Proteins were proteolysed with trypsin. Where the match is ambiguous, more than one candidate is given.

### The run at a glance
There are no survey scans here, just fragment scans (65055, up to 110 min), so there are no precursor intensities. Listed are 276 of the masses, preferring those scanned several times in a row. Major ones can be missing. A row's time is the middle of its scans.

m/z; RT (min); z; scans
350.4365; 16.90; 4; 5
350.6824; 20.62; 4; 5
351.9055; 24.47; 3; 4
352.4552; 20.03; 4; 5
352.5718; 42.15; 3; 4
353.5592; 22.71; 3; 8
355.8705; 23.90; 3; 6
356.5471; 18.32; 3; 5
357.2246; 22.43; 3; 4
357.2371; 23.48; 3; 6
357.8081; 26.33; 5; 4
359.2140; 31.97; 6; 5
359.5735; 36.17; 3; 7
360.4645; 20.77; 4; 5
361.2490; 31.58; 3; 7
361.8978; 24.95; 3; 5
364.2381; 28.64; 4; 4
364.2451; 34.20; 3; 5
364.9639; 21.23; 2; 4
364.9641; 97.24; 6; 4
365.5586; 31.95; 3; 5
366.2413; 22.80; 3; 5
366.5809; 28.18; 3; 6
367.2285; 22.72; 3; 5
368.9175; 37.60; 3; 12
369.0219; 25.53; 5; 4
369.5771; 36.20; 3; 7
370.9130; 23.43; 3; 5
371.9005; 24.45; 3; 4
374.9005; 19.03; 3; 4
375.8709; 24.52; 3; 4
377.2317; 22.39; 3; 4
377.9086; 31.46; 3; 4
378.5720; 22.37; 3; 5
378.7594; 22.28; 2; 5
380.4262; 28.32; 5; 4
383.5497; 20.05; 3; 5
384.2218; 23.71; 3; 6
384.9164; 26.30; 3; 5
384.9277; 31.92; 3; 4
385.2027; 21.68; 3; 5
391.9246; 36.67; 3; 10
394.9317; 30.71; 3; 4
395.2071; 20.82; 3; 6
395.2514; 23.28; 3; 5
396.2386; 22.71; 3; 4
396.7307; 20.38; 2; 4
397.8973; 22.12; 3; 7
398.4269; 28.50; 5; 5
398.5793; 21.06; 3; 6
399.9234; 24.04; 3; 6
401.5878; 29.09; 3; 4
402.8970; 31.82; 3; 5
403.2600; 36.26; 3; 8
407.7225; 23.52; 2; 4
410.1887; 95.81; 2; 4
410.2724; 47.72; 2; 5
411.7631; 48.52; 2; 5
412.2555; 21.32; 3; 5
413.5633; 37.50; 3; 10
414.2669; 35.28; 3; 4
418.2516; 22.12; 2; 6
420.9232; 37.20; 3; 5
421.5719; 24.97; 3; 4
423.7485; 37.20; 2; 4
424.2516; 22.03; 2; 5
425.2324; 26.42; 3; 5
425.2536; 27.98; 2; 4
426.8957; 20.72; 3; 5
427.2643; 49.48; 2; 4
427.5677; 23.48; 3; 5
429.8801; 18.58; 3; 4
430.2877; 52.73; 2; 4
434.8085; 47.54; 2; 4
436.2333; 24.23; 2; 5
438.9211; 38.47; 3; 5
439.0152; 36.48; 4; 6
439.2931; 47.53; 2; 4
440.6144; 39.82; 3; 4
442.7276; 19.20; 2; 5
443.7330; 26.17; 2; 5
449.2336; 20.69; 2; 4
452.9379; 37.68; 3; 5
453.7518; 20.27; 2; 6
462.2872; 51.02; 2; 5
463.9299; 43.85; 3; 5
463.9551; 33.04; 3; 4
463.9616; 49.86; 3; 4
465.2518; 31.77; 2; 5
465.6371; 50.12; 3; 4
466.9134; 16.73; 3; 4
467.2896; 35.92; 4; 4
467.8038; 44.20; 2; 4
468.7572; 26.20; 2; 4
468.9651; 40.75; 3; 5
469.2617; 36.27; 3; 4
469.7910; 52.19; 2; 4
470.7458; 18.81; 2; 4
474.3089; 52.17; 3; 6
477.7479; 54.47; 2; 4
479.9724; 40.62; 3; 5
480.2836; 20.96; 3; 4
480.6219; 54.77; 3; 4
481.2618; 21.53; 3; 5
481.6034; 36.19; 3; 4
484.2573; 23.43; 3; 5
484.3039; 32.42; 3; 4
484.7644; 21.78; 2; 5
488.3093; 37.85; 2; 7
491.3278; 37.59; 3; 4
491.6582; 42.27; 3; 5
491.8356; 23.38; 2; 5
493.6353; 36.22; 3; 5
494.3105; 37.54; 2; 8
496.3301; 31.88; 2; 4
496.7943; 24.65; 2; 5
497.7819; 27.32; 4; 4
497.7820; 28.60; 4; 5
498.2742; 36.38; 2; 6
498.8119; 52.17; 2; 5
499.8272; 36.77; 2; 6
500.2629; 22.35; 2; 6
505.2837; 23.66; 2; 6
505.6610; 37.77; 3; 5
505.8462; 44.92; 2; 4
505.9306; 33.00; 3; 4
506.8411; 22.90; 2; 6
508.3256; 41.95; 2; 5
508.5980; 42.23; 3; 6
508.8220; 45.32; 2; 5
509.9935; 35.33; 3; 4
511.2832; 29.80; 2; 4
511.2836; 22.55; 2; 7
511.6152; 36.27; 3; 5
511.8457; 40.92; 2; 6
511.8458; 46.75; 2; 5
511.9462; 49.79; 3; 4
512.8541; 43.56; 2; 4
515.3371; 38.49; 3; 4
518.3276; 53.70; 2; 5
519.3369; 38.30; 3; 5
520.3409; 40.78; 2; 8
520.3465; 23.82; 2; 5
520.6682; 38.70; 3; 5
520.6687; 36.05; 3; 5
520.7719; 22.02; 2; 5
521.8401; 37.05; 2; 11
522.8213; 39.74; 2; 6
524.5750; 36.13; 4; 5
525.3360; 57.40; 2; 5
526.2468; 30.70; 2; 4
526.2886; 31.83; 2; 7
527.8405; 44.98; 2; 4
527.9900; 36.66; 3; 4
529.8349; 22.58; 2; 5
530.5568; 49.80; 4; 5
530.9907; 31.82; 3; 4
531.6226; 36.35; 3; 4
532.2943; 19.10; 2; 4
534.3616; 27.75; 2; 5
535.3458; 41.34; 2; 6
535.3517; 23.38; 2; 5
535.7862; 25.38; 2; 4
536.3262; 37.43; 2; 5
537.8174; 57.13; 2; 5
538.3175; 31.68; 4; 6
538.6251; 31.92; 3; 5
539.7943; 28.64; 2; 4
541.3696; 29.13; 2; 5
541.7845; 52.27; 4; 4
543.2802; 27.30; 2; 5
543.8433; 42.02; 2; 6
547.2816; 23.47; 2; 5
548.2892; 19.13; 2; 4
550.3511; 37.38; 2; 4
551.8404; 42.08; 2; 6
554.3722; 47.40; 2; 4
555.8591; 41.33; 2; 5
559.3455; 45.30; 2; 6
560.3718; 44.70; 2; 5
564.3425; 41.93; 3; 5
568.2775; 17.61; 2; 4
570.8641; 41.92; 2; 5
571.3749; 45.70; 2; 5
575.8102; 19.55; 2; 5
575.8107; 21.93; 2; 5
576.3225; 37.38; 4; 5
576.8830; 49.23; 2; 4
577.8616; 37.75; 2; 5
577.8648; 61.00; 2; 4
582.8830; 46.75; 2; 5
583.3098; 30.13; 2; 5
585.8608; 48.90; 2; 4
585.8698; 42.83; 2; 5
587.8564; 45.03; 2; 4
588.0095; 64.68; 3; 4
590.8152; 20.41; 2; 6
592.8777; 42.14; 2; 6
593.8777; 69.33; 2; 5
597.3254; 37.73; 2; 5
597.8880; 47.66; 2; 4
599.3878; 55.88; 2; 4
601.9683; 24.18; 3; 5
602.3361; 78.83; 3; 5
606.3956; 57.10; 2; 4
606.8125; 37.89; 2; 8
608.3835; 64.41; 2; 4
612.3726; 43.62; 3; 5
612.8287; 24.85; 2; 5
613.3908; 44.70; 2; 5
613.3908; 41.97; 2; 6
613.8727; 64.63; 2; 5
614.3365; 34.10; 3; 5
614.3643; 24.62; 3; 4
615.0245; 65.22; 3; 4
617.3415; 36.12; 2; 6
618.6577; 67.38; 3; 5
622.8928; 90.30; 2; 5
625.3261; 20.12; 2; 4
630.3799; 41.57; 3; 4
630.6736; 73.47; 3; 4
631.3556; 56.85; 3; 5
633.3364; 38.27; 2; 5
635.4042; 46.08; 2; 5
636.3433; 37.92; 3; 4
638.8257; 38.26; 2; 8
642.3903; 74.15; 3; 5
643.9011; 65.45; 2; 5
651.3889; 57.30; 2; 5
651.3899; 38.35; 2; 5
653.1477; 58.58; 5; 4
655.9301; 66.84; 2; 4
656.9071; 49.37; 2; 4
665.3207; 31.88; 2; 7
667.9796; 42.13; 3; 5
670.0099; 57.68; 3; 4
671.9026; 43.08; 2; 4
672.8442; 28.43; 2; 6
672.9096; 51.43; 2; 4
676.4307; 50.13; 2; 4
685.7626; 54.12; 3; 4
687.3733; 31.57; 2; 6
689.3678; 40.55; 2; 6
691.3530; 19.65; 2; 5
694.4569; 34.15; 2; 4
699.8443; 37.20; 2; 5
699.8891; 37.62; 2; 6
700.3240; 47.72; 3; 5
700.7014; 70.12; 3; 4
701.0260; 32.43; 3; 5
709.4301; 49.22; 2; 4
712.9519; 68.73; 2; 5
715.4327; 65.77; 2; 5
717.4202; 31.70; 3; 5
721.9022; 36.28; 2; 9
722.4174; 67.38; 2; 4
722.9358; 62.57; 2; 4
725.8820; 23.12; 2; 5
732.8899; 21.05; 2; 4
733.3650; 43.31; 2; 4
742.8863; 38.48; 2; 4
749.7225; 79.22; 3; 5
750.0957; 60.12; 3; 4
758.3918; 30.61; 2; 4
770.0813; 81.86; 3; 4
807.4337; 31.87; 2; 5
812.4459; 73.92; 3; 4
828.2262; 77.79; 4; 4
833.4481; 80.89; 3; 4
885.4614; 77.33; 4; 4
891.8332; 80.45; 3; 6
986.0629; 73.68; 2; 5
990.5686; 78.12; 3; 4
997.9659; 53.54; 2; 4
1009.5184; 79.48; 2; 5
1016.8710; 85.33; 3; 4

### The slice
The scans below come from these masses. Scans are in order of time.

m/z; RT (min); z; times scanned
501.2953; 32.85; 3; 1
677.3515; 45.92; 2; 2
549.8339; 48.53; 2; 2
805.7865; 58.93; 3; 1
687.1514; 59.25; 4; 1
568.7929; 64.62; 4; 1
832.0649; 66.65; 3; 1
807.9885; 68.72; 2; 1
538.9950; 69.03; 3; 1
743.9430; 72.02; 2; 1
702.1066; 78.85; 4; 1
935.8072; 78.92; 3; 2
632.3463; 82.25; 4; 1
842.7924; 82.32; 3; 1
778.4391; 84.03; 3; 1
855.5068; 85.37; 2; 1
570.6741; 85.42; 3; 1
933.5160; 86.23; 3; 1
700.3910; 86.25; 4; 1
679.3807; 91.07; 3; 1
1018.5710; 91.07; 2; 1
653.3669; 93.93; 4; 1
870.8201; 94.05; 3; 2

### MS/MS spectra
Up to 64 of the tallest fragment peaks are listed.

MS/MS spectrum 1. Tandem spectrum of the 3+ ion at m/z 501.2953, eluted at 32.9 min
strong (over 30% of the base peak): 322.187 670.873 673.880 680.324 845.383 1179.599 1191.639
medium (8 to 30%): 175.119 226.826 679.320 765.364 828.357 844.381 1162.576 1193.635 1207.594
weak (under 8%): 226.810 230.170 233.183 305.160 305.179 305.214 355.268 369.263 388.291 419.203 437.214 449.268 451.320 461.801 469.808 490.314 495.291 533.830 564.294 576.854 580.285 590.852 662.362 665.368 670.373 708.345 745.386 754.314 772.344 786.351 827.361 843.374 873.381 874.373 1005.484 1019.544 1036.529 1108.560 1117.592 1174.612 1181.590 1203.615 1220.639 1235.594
Rank 1: (tmtpro)-K(tmtpro)GQGSNFR (very strong)
Fragment assignments: 175.119 [y1]; 305.160 [y2-NH3]; 305.214 [intact tag]; 322.187 [y2]; 369.263 [b1²⁺]; 419.203 [y3-NH3]; 461.801 [b3²⁺]; 490.314 [b4²⁺]; 495.291 [p-H2O³⁺]; 533.830 [b5²⁺]; 580.285 [y5]; 590.852 [b6²⁺]; 708.345 [y6]; 765.364 [y7]

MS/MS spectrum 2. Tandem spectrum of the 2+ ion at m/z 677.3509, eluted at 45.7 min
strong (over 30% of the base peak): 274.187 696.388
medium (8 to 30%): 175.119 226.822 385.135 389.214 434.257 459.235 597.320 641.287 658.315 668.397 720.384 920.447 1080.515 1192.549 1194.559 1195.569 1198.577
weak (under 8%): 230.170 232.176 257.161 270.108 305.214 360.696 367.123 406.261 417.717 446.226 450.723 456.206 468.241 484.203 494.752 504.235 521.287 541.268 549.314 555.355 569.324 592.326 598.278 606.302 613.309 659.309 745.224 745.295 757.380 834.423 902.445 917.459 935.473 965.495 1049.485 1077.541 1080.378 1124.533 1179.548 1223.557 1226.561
Rank 1: (tmtpro)-EYVPGDDVR (very strong)
Fragment assignments: 175.119 [y1]; 257.161 [y2-NH3]; 270.108 [int. PGD]; 274.187 [y2]; 305.214 [intact tag]; 385.135 [int. PGDD]; 389.214 [y3]; 406.261 [a1]; 434.257 [b1]; 484.203 [int. PGDDV]; 569.324 [a2]; 597.320 [b2]; 641.287 [y6-NH3]; 658.315 [y6]; 668.397 [a3]; 696.388 [b3]; 757.380 [y7]; 920.447 [y8]; 965.495 [b6]; 1080.515 [b7]

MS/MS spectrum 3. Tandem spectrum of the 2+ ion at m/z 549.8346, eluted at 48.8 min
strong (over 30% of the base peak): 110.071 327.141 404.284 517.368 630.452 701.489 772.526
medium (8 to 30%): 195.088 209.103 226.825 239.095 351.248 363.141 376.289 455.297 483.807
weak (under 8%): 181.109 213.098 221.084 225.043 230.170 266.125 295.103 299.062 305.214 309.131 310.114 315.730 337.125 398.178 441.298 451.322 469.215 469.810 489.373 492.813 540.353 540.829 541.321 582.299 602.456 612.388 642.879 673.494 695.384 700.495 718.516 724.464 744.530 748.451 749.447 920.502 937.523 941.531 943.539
Rank 1: (tmtpro)-VIIAAHGN (very strong)
Fragment assignments: 110.071 [Imm-H]; 181.109 [int. AH-CO]; 195.088 [int. HG]; 209.103 [int. AH]; 266.125 [int. AHG]; 305.214 [intact tag]; 309.131 [y3-H2O]; 310.114 [y3-NH3]; 327.141 [y3]; 376.289 [a1]; 398.178 [y4]; 404.284 [b1]; 455.297 [b6²⁺]; 469.215 [y5]; 483.807 [b7²⁺]; 489.373 [a2]; 517.368 [b2]; 540.829 [p-H2O²⁺]; 541.321 [p-NH3²⁺]; 582.299 [y6]; 602.456 [a3]; 630.452 [b3]; 673.494 [a4]; 695.384 [y7]; 701.489 [b4]; 744.530 [a5]; 772.526 [b5]

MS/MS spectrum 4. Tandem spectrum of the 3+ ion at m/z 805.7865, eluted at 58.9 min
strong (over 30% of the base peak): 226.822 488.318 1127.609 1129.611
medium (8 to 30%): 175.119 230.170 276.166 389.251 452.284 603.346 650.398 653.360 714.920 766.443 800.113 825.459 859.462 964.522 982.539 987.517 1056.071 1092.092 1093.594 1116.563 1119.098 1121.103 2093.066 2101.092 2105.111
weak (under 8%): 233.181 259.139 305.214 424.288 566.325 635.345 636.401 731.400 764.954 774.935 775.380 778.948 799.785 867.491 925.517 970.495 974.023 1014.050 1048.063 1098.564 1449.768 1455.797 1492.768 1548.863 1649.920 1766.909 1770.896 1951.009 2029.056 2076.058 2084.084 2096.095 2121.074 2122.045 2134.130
Rank 1: (tmtpro)-FNSLTK(tmtpro)EQQQDVITR (very strong)
Fragment assignments: 175.119 [y1]; 259.139 [y2-NH3]; 276.166 [y2]; 305.214 [intact tag]; 389.251 [y3]; 424.288 [a1]; 452.284 [b1]; 488.318 [y4]; 566.325 [b2]; 603.346 [y5]; 635.345 [b3-H2O]; 650.398 [b6²⁺]; 653.360 [b3]; 714.920 [b7²⁺]; 731.400 [y6]; 766.443 [b4]; 774.935 [y10²⁺]; 778.948 [b8²⁺]; 799.785 [p-H2O³⁺]; 800.113 [p-NH3³⁺]; 825.459 [y11²⁺]; 859.462 [y7]; 867.491 [b5]; 925.517 [y13²⁺]; 964.522 [b11²⁺]; 970.495 [y8-NH3]; 974.023 [y14-NH3²⁺]; 982.539 [y14²⁺]; 987.517 [y8]; 1014.050 [b12²⁺]; 1116.563 [y9]; 1548.863 [y10]; 1649.920 [y11]

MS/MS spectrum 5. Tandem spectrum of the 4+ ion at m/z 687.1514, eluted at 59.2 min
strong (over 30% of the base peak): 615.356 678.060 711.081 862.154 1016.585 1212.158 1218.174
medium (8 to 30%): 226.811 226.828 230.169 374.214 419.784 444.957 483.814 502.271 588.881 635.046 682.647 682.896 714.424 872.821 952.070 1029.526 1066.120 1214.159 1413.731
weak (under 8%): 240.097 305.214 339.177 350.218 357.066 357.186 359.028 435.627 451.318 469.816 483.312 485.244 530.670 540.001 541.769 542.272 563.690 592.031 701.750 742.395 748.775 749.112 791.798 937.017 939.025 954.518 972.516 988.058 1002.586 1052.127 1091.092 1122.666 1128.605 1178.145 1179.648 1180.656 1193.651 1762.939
Rank 1: (tmtpro)-TK(tmtpro)QPIRPTSVGEEVLQQAR (very strong)
Fragment assignments: 305.214 [intact tag]; 357.186 [y3-NH3]; 374.214 [y3]; 419.784 [b2²⁺]; 444.957 [b6³⁺]; 483.814 [b3²⁺]; 485.244 [y4-NH3]; 502.271 [y4]; 540.001 [b9³⁺]; 588.881 [b5²⁺]; 592.031 [b11³⁺]; 615.356 [y5]; 635.046 [b12³⁺]; 678.060 [b13³⁺]; 682.647 [p-H2O⁴⁺]; 682.896 [p-NH3⁴⁺]; 711.081 [b14³⁺]; 714.424 [y6]; 748.775 [b15³⁺]; 749.112 [b15³⁺ 13C]; 952.070 [b12²⁺]; 954.518 [y17²⁺]; 972.516 [y8]; 1016.585 [b13²⁺]; 1029.526 [y9]; 1066.120 [b14²⁺]; 1122.666 [b15²⁺]; 1128.605 [y10]; 1413.731 [y13]; 1762.939 [y16-NH3]

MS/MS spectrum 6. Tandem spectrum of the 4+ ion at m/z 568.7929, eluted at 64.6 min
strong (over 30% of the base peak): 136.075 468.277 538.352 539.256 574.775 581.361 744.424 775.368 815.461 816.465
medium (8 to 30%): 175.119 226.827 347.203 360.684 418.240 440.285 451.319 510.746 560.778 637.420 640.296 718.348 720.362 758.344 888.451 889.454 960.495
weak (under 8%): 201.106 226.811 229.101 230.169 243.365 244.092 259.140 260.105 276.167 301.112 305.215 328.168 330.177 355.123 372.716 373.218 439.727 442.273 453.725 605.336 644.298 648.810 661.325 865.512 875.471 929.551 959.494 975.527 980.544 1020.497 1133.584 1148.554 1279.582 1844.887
Rank 1: (tmtpro)-HYDWNGAMQPMVSK(tmtpro) (very strong)
Fragment assignments: 136.075 [Imm-Y]; 260.105 [int. GAM]; 305.215 [intact tag]; 328.168 [int. PMV]; 360.684 [b3²⁺]; 442.273 [b1]; 451.319 [y1]; 453.725 [b4²⁺]; 510.746 [b5²⁺]; 538.352 [y2]; 539.256 [b6²⁺]; 574.775 [b7²⁺]; 605.336 [b2]; 637.420 [y3]; 640.296 [b8²⁺]; 720.362 [b3]; 865.512 [y5]; 1148.554 [b7]; 1279.582 [b8]
Likely interfering peptide: (tmtpro)-YIYALGGNEAATR, charge 3, m/z 568.31; its peaks: 175.119 [y1]; 276.167 [y2]; 347.203 [y3]; 418.240 [y4]; 581.361 [b2]; 661.325 [y6]; 718.348 [y7]; 744.424 [b3]; 775.368 [y8]; 815.461 [b4]; 888.451 [y9]; 959.494 [y10]

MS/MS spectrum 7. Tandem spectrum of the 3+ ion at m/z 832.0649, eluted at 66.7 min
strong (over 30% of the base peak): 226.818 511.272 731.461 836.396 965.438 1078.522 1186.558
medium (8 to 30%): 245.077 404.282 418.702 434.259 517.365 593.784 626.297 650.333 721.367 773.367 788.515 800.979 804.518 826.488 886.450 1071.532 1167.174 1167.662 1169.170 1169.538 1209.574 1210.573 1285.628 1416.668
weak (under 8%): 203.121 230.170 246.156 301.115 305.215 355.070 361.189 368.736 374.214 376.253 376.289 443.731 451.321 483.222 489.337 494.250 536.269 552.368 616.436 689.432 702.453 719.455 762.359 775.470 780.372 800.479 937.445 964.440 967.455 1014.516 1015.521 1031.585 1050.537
Rank 1: (tmtpro)-ETDADEIMVN(deam)GQIFDHQAR (very strong)
Fragment assignments: 245.077 [int. DE]; 246.156 [y2]; 301.115 [int. N(deam)GQ]; 305.215 [intact tag]; 374.214 [y3]; 434.259 [b1]; 443.731 [y7²⁺]; 494.250 [y4-NH3]; 511.272 [y4]; 536.269 [y9²⁺]; 593.784 [y10²⁺]; 626.297 [y5]; 650.333 [b3]; 721.367 [b4]; 773.367 [y6]; 836.396 [b5]; 886.450 [y7]; 937.445 [a6]; 965.438 [b6]; 1014.516 [y8]; 1015.521 [y8 13C]; 1071.532 [y9]; 1078.522 [b7]; 1169.538 [y10-NH3]; 1186.558 [y10]; 1285.628 [y11]; 1416.668 [y12]

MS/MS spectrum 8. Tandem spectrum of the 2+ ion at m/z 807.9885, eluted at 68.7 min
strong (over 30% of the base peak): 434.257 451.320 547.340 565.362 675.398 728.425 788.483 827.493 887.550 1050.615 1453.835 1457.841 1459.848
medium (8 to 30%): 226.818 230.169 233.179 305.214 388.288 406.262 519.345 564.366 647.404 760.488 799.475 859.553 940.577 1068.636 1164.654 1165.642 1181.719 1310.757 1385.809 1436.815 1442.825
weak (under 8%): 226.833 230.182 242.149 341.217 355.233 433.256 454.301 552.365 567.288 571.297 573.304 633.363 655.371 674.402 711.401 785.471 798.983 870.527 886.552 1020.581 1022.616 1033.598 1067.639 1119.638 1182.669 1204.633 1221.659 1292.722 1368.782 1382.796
Rank 1: (tmtpro)-ELQLVYNK(tmtpro) (very strong)
Fragment assignments: 242.149 [int. LQ]; 305.214 [intact tag]; 341.217 [int. QLV]; 355.233 [int. LQL]; 406.262 [a1]; 434.257 [b1]; 451.320 [y1]; 454.301 [int. LQLV]; 519.345 [a2]; 547.340 [b2]; 565.362 [y2]; 647.404 [a3]; 675.398 [b3]; 711.401 [y3-NH3]; 728.425 [y3]; 760.488 [a4]; 788.483 [b4]; 798.983 [p-H2O²⁺]; 799.475 [p-NH3²⁺]; 827.493 [y4]; 859.553 [a5]; 870.527 [b5-NH3]; 887.550 [b5]; 940.577 [y5]; 1022.616 [a6]; 1050.615 [b6]; 1068.636 [y6]; 1164.654 [b7]; 1181.719 [y7]

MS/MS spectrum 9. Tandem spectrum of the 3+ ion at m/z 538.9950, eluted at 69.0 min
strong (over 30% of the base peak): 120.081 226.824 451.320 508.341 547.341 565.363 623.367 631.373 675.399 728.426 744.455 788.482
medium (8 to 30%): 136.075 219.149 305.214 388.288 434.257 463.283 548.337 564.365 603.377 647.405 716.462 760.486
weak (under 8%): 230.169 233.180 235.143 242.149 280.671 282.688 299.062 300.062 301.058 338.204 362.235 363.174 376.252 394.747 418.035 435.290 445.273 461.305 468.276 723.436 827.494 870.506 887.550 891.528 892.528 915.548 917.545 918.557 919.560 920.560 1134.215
The same neutral mass as scan 8, in a different charge state and at about the same time. Shared peaks include that scan's b2, b3, b4, b5, y1, y2, y3 and y4.
Rank 1: (tmtpro)-ELQLVYNK(tmtpro) (very strong)
Fragment assignments: 136.075 [Imm-Y]; 242.149 [int. LQ]; 305.214 [intact tag]; 434.257 [b1]; 451.320 [y1]; 547.341 [b2]; 548.337 [y2-NH3]; 565.363 [y2]; 647.405 [a3]; 675.399 [b3]; 728.426 [y3]; 760.486 [a4]; 788.482 [b4]; 827.494 [y4]; 887.550 [b5]

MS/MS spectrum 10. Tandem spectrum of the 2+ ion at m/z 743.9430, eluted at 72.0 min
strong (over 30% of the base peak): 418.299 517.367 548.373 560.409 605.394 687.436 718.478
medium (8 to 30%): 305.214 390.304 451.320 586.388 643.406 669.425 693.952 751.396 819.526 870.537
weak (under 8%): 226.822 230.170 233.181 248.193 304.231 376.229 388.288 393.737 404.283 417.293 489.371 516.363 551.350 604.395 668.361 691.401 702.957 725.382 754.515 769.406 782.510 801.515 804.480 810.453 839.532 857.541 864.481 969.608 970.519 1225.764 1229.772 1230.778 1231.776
Rank 1: (tmtpro)-IVC(triox)TIGPK(tmtpro) (strong)
Fragment assignments: 305.214 [intact tag]; 390.304 [a1]; 418.299 [b1]; 451.320 [y1]; 489.371 [a2]; 517.367 [b2]; 548.373 [y2]; 605.394 [y3]; 668.361 [b3]; 718.478 [y4]; 751.396 [b4-H2O]; 769.406 [b4]; 801.515 [y5-H2O]; 819.526 [y5]; 864.481 [b5-H2O]; 970.519 [y6]

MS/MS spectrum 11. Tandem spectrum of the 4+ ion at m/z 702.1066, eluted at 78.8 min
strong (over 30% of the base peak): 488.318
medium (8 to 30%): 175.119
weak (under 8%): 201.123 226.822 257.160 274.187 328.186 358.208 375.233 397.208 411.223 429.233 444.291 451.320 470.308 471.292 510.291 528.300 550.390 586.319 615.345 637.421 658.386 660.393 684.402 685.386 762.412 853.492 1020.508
Rank 1: (tmtpro)-YFFNSGISSSDGDSLASESVK(tmtpro) (strong)
Fragment assignments: 451.320 [y1]; 550.390 [y2]; 615.345 [b2]; 637.421 [y3]; 762.412 [b3]; 853.492 [y5]; 1020.508 [b6]

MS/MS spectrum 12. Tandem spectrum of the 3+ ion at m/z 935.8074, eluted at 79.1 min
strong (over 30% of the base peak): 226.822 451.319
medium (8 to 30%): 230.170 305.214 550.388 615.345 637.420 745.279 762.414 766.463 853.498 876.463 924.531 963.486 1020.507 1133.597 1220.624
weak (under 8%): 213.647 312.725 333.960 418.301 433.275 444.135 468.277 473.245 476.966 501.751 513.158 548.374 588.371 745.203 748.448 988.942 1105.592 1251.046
The same neutral mass as scan 11, at another charge and at about the same time. Recurring here: scan 11's b2, b3, b6, y1, y2, y3 and y5.
Rank 1: (tmtpro)-YFFNSGISSSDGDSLASESVK(tmtpro) (very strong)
Fragment assignments: 305.214 [intact tag]; 451.319 [y1]; 468.277 [b1]; 550.388 [y2]; 615.345 [b2]; 637.420 [y3]; 748.448 [y4-H2O]; 762.414 [b3]; 766.463 [y4]; 853.498 [y5]; 876.463 [b4]; 924.531 [y6]; 963.486 [b5]; 1020.507 [b6]; 1133.597 [b7]; 1220.624 [b8]

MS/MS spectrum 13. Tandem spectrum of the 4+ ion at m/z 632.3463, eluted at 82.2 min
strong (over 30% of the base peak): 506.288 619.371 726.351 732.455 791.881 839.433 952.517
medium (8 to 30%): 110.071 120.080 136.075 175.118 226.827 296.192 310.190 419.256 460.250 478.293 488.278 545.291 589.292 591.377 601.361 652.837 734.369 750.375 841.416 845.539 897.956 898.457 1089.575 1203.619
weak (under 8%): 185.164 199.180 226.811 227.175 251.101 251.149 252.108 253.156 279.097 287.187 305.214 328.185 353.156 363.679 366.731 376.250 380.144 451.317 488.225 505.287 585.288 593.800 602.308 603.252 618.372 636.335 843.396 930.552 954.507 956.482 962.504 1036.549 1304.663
Rank 1: (tmtpro)-NSILLVDYTNHLIHEGVER (very strong)
Fragment assignments: 110.071 [Imm-H]; 136.075 [Imm-Y]; 175.118 [y1]; 199.180 [int. IL-CO]; 227.175 [int. IL]; 251.101 [int. DY-CO]; 251.149 [int. HL]; 252.108 [int. NH]; 279.097 [int. DY]; 305.214 [intact tag]; 328.185 [int. LVD]; 353.156 [int. TNH]; 363.679 [y6²⁺]; 380.144 [int. DYT]; 419.256 [b1]; 460.250 [y4]; 478.293 [a2]; 488.278 [b2-H2O]; 506.288 [b2]; 545.291 [y9²⁺]; 589.292 [y5]; 591.377 [a3]; 593.800 [y10-NH3²⁺]; 601.361 [b3-H2O]; 602.308 [y10²⁺]; 619.371 [b3]; 652.837 [y11²⁺]; 726.351 [y6]; 732.455 [b4]; 734.369 [y12²⁺]; 791.881 [y13²⁺]; 839.433 [y7]; 841.416 [y14²⁺]; 845.539 [b5]; 897.956 [y15²⁺]; 898.457 [y15²⁺ 13C]; 952.517 [y8]; 954.507 [y16²⁺]; 1089.575 [y9]; 1203.619 [y10]; 1304.663 [y11]

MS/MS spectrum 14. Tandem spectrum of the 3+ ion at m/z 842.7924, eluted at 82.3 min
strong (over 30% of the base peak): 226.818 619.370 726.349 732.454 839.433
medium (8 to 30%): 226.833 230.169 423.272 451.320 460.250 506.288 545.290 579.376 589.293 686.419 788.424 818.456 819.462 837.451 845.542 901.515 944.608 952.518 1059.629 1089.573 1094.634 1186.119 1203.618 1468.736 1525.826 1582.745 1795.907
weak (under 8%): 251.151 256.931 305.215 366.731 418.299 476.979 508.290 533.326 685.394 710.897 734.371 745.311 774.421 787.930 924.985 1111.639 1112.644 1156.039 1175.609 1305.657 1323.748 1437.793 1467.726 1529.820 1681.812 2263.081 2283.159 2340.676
The same neutral mass as scan 13, in a different charge state and at about the same time. Shared peaks include scan 13's y5, y6, y7, y8, y9, y9²⁺, y10 and y12²⁺.
Rank 1: (tmtpro)-NSILLVDYTNHLIHEGVER (very strong)
Fragment assignments: 251.151 [int. HL]; 305.215 [intact tag]; 460.250 [y4]; 506.288 [b2]; 545.290 [y9²⁺]; 589.293 [y5]; 619.370 [b3]; 726.349 [y6]; 732.454 [b4]; 734.371 [y12²⁺]; 787.930 [b11²⁺]; 839.433 [y7]; 845.542 [b5]; 944.608 [b6]; 952.518 [y8]; 1059.629 [b7]; 1089.573 [y9]; 1203.618 [y10]; 1323.748 [b9]; 1437.793 [b10]; 1467.726 [y12]; 1468.736 [y12 13C]; 1582.745 [y13]; 1681.812 [y14]

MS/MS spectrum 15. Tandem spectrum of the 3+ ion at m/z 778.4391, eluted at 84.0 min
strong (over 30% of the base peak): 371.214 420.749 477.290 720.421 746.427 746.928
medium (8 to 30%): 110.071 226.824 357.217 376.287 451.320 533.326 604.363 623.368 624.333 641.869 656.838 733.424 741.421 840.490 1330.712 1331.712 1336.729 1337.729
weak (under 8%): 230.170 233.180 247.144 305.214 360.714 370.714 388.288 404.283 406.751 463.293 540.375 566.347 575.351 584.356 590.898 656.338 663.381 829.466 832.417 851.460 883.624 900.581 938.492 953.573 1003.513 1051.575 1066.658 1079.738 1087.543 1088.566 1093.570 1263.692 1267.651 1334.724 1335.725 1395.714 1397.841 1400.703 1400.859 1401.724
Rank 1: (tmtpro)-LDAHVLITDLSMPGDK(tmtpro) (very strong)
Fragment assignments: 110.071 [Imm-H]; 305.214 [intact tag]; 360.714 [y4²⁺]; 371.214 [b4²⁺]; 420.749 [b5²⁺]; 451.320 [y1]; 477.290 [b6²⁺]; 533.326 [b2]; 566.347 [y2]; 575.351 [b8-H2O²⁺]; 584.356 [b8²⁺]; 604.363 [b3]; 623.368 [y3]; 641.869 [b9²⁺]; 720.421 [y4]; 741.421 [b4]; 840.490 [b5]; 851.460 [y5]; 938.492 [y6]; 953.573 [b6]; 1051.575 [y7]; 1066.658 [b7]; 1267.651 [y9]

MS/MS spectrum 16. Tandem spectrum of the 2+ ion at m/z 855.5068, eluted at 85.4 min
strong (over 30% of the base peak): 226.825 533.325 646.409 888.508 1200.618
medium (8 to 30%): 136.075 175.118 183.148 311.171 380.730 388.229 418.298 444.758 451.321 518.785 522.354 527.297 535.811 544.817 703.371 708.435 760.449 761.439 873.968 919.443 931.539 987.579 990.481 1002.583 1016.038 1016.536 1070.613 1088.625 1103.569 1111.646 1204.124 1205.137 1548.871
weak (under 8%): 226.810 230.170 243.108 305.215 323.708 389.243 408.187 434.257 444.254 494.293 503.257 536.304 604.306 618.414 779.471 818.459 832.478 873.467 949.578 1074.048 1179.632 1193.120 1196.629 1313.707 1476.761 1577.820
Rank 1: (tmtpro)-LIDDAVAWAK(tmtpro) (very strong)
Fragment assignments: 305.215 [intact tag]; 418.298 [b1]; 451.321 [y1]; 522.354 [y2]; 618.414 [a3]; 646.409 [b3]; 708.435 [y3]; 761.439 [b4]; 779.471 [y4]; 832.478 [b5]; 931.539 [b6]; 949.578 [y6]; 1002.583 [b7]; 1179.632 [y8]

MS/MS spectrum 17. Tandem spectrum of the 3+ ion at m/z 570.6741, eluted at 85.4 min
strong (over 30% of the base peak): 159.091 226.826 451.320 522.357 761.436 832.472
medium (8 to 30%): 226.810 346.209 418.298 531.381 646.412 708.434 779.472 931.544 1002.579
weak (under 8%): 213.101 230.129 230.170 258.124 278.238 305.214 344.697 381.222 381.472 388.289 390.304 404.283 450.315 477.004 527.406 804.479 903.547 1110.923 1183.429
Same neutral mass as scan 16, at another charge and at about the same time. Recurring here: scan 16's b4, b5, b6, b7, y1, y2, y3 and y4.
Rank 1: (tmtpro)-LIDDAVAWAK(tmtpro) (very strong)
Fragment assignments: 159.091 [Imm-W]; 230.129 [int. AW-CO]; 258.124 [int. AW]; 305.214 [intact tag]; 346.209 [y3-NH3²⁺]; 390.304 [a1]; 418.298 [b1]; 451.320 [y1]; 522.357 [y2]; 531.381 [b2]; 646.412 [b3]; 708.434 [y3]; 761.436 [b4]; 779.472 [y4]; 804.479 [a5]; 832.472 [b5]; 903.547 [a6]; 931.544 [b6]; 1002.579 [b7]

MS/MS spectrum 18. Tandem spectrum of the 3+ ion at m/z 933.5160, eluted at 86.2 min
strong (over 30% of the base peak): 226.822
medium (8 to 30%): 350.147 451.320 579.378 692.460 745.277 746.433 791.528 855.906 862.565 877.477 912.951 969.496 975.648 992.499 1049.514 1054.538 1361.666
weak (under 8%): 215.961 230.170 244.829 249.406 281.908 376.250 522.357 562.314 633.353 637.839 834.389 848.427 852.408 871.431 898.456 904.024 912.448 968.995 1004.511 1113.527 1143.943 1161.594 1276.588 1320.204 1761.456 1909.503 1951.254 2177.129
Rank 1: (tmtpro)-AGEALMDGPTNPHDILAVLGAK(tmtpro) (very strong)
Fragment assignments: 350.147 [int. PHD]; 376.250 [b1]; 451.320 [y1]; 522.357 [y2]; 562.314 [b3]; 579.378 [y3]; 633.353 [b4]; 692.460 [y4]; 746.433 [b5]; 791.528 [y5]; 855.906 [b14²⁺]; 862.565 [y6]; 877.477 [b6]; 904.024 [y15²⁺]; 912.448 [b15²⁺]; 912.951 [b15²⁺ 13C]; 968.995 [b16²⁺]; 969.496 [b16²⁺ 13C]; 975.648 [y7]; 992.499 [b7]; 1004.511 [b17²⁺]; 1049.514 [b8]; 1361.666 [b11]

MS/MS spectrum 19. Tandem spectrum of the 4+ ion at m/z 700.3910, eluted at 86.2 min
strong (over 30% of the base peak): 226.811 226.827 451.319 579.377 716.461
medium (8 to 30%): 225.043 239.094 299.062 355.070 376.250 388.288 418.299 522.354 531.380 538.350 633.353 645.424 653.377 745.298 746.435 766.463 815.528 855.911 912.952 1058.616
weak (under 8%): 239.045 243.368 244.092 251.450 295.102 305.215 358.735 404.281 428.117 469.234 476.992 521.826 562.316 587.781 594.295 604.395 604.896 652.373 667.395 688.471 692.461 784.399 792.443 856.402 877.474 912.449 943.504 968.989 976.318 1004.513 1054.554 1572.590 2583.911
The same neutral mass as scan 18, in a different charge state and at about the same time. Shared peaks include that scan's b14²⁺, b15²⁺, b16²⁺, b17²⁺, y1, y2, y3 and y4.
Rank 1: (tmtpro)-AGEALMDGPTNPHDILAVLGAK(tmtpro) (very strong)
Fragment assignments: 305.215 [intact tag]; 376.250 [b1]; 451.319 [y1]; 522.354 [y2]; 562.316 [b3]; 579.377 [y3]; 633.353 [b4]; 692.461 [y4]; 746.435 [b5]; 855.911 [b14²⁺]; 877.474 [b6]; 912.449 [b15²⁺]; 912.952 [b15²⁺ 13C]; 968.989 [b16²⁺]; 1004.513 [b17²⁺]

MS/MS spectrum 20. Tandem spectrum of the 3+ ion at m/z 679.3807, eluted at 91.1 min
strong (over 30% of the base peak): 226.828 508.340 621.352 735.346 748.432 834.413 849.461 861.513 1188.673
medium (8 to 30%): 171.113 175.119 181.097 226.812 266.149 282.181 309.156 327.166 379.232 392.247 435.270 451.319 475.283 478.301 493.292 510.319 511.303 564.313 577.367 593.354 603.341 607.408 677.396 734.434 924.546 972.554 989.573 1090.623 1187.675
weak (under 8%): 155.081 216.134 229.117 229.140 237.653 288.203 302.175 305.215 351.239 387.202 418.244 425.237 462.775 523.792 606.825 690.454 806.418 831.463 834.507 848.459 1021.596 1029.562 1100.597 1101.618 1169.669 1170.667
Rank 1: (tmtpro)-STQLDPTQLAIEFLR (very strong)
Fragment assignments: 175.119 [y1]; 229.117 [int. LD]; 288.203 [y2]; 305.215 [intact tag]; 309.156 [int. PTQ-H2O]; 327.166 [int. PTQ]; 392.247 [b1]; 418.244 [y3-NH3]; 435.270 [y3]; 475.283 [b2-H2O]; 493.292 [b2]; 564.313 [y4]; 593.354 [a3]; 603.341 [b3-H2O]; 621.352 [b3]; 677.396 [y5]; 734.434 [b4]; 748.432 [y6]; 849.461 [b5]; 861.513 [y7]; 972.554 [y8-NH3]; 989.573 [y8]; 1090.623 [y9]; 1169.669 [y10-H2O]; 1170.667 [y10-H2O 13C]; 1187.675 [y10]; 1188.673 [y10 13C]
Likely interfering peptide: (tmtpro)-EADDVPPAIVVLIGPPGYVGK(tmtpro), charge 4, m/z 679.40; its peaks: 451.319 [y1]; 508.340 [y2]; 607.408 [y3]; 735.346 [b4]; 834.413 [b5]; 924.546 [y6]; 1021.596 [y7]

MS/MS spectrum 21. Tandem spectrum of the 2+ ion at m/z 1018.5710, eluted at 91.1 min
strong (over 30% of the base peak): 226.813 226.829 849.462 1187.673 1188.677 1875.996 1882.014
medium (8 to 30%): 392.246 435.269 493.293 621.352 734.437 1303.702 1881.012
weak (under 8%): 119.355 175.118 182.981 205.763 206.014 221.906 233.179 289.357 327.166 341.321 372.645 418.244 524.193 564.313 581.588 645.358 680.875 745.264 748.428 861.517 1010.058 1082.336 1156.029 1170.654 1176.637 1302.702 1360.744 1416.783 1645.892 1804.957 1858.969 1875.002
The same neutral mass as scan 20, at another charge and at about the same time. The peaks in common include that scan's b4, b5, y1, y3, y4, y6, y7 and y10.
Rank 1: (tmtpro)-STQLDPTQLAIEFLR (very strong)
Fragment assignments: 175.118 [y1]; 327.166 [int. PTQ]; 392.246 [b1]; 418.244 [y3-NH3]; 435.269 [y3]; 493.293 [b2]; 564.313 [y4]; 621.352 [b3]; 734.437 [b4]; 748.428 [y6]; 849.462 [b5]; 861.517 [y7]; 1010.058 [p-NH3²⁺]; 1170.654 [y10-NH3]; 1187.673 [y10]; 1188.677 [y10 13C]; 1302.702 [y11]

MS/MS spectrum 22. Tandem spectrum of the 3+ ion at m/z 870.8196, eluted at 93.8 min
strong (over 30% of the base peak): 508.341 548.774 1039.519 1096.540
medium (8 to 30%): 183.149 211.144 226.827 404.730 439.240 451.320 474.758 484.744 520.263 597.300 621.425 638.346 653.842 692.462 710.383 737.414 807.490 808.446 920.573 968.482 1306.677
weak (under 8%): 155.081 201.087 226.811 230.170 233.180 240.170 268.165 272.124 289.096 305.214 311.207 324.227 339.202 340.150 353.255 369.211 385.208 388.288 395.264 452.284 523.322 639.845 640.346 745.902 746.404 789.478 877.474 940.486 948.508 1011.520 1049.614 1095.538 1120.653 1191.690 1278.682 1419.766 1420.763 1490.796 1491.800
Rank 1: (tmtpro)-FADVAC(cam)AGPLLAAELDALGK(tmtpro) (very strong)
Fragment assignments: 155.081 [int. GP]; 183.149 [int. PL-CO]; 201.087 [int. AE]; 211.144 [int. PL]; 268.165 [int. GPL]; 272.124 [int. AAE]; 289.096 [int. C(cam)AG]; 305.214 [intact tag]; 324.227 [int. PLL]; 339.202 [int. AGPL]; 385.208 [int. LAAE]; 395.264 [int. PLLA]; 451.320 [y1]; 452.284 [b1]; 508.341 [y2]; 523.322 [b2]; 621.425 [y3]; 638.346 [b3]; 692.462 [y4]; 737.414 [b4]; 789.478 [y5-H2O]; 807.490 [y5]; 808.446 [b5]; 920.573 [y6]; 940.486 [a6]; 968.482 [b6]; 1011.520 [a7]; 1039.519 [b7]; 1049.614 [y7]; 1096.540 [b8]; 1120.653 [y8]; 1191.690 [y9]; 1278.682 [a10]; 1306.677 [b10]; 1419.766 [b11]; 1420.763 [b11 13C]; 1490.796 [b12]; 1491.800 [b12 13C]

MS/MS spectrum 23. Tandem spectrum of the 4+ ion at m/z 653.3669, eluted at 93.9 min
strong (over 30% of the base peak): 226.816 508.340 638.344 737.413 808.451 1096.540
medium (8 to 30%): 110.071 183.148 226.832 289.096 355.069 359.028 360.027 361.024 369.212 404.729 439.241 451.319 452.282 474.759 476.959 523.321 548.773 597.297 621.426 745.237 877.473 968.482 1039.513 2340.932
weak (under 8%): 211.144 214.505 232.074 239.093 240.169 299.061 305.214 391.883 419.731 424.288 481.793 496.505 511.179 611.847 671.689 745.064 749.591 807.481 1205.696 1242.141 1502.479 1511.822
Same neutral mass as scan 22, at another charge and at about the same time. The peaks in common include scan 22's b5, b6, b7, b8, y1, y2, y3 and y5.
Rank 1: (tmtpro)-FADVAC(cam)AGPLLAAELDALGK(tmtpro) (very strong)
Fragment assignments: 183.148 [int. PL-CO]; 211.144 [int. PL]; 232.074 [int. AC(cam)]; 289.096 [int. C(cam)AG]; 305.214 [intact tag]; 424.288 [a1]; 451.319 [y1]; 452.282 [b1]; 508.340 [y2]; 523.321 [b2]; 621.426 [y3]; 638.344 [b3]; 737.413 [b4]; 807.481 [y5]; 808.451 [b5]; 968.482 [b6]; 1039.513 [b7]; 1096.540 [b8]

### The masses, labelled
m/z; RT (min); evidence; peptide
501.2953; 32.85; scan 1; (tmtpro)-K(tmtpro)GQGSNFR
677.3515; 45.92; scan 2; (tmtpro)-EYVPGDDVR
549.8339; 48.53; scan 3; (tmtpro)-VIIAAHGN
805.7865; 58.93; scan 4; (tmtpro)-FNSLTK(tmtpro)EQQQDVITR
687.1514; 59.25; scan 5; (tmtpro)-TK(tmtpro)QPIRPTSVGEEVLQQAR
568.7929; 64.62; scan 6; (tmtpro)-HYDWNGAMQPMVSK(tmtpro)
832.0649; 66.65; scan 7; (tmtpro)-ETDADEIMVN(deam)GQIFDHQAR
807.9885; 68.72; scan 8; (tmtpro)-ELQLVYNK(tmtpro)
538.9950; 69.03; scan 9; (tmtpro)-ELQLVYNK(tmtpro)
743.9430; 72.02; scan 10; (tmtpro)-IVC(triox)TIGPK(tmtpro)
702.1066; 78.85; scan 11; (tmtpro)-YFFNSGISSSDGDSLASESVK(tmtpro)
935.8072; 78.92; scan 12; (tmtpro)-YFFNSGISSSDGDSLASESVK(tmtpro)
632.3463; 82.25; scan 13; (tmtpro)-NSILLVDYTNHLIHEGVER
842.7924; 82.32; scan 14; (tmtpro)-NSILLVDYTNHLIHEGVER
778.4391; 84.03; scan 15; (tmtpro)-LDAHVLITDLSMPGDK(tmtpro)
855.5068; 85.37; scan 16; (tmtpro)-LIDDAVAWAK(tmtpro)
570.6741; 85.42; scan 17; (tmtpro)-LIDDAVAWAK(tmtpro)
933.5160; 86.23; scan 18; (tmtpro)-AGEALMDGPTNPHDILAVLGAK(tmtpro)
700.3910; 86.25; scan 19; (tmtpro)-AGEALMDGPTNPHDILAVLGAK(tmtpro)
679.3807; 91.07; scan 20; (tmtpro)-STQLDPTQLAIEFLR
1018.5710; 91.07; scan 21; (tmtpro)-STQLDPTQLAIEFLR
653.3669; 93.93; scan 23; (tmtpro)-FADVAC(cam)AGPLLAAELDALGK(tmtpro)
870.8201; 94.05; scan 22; (tmtpro)-FADVAC(cam)AGPLLAAELDALGK(tmtpro)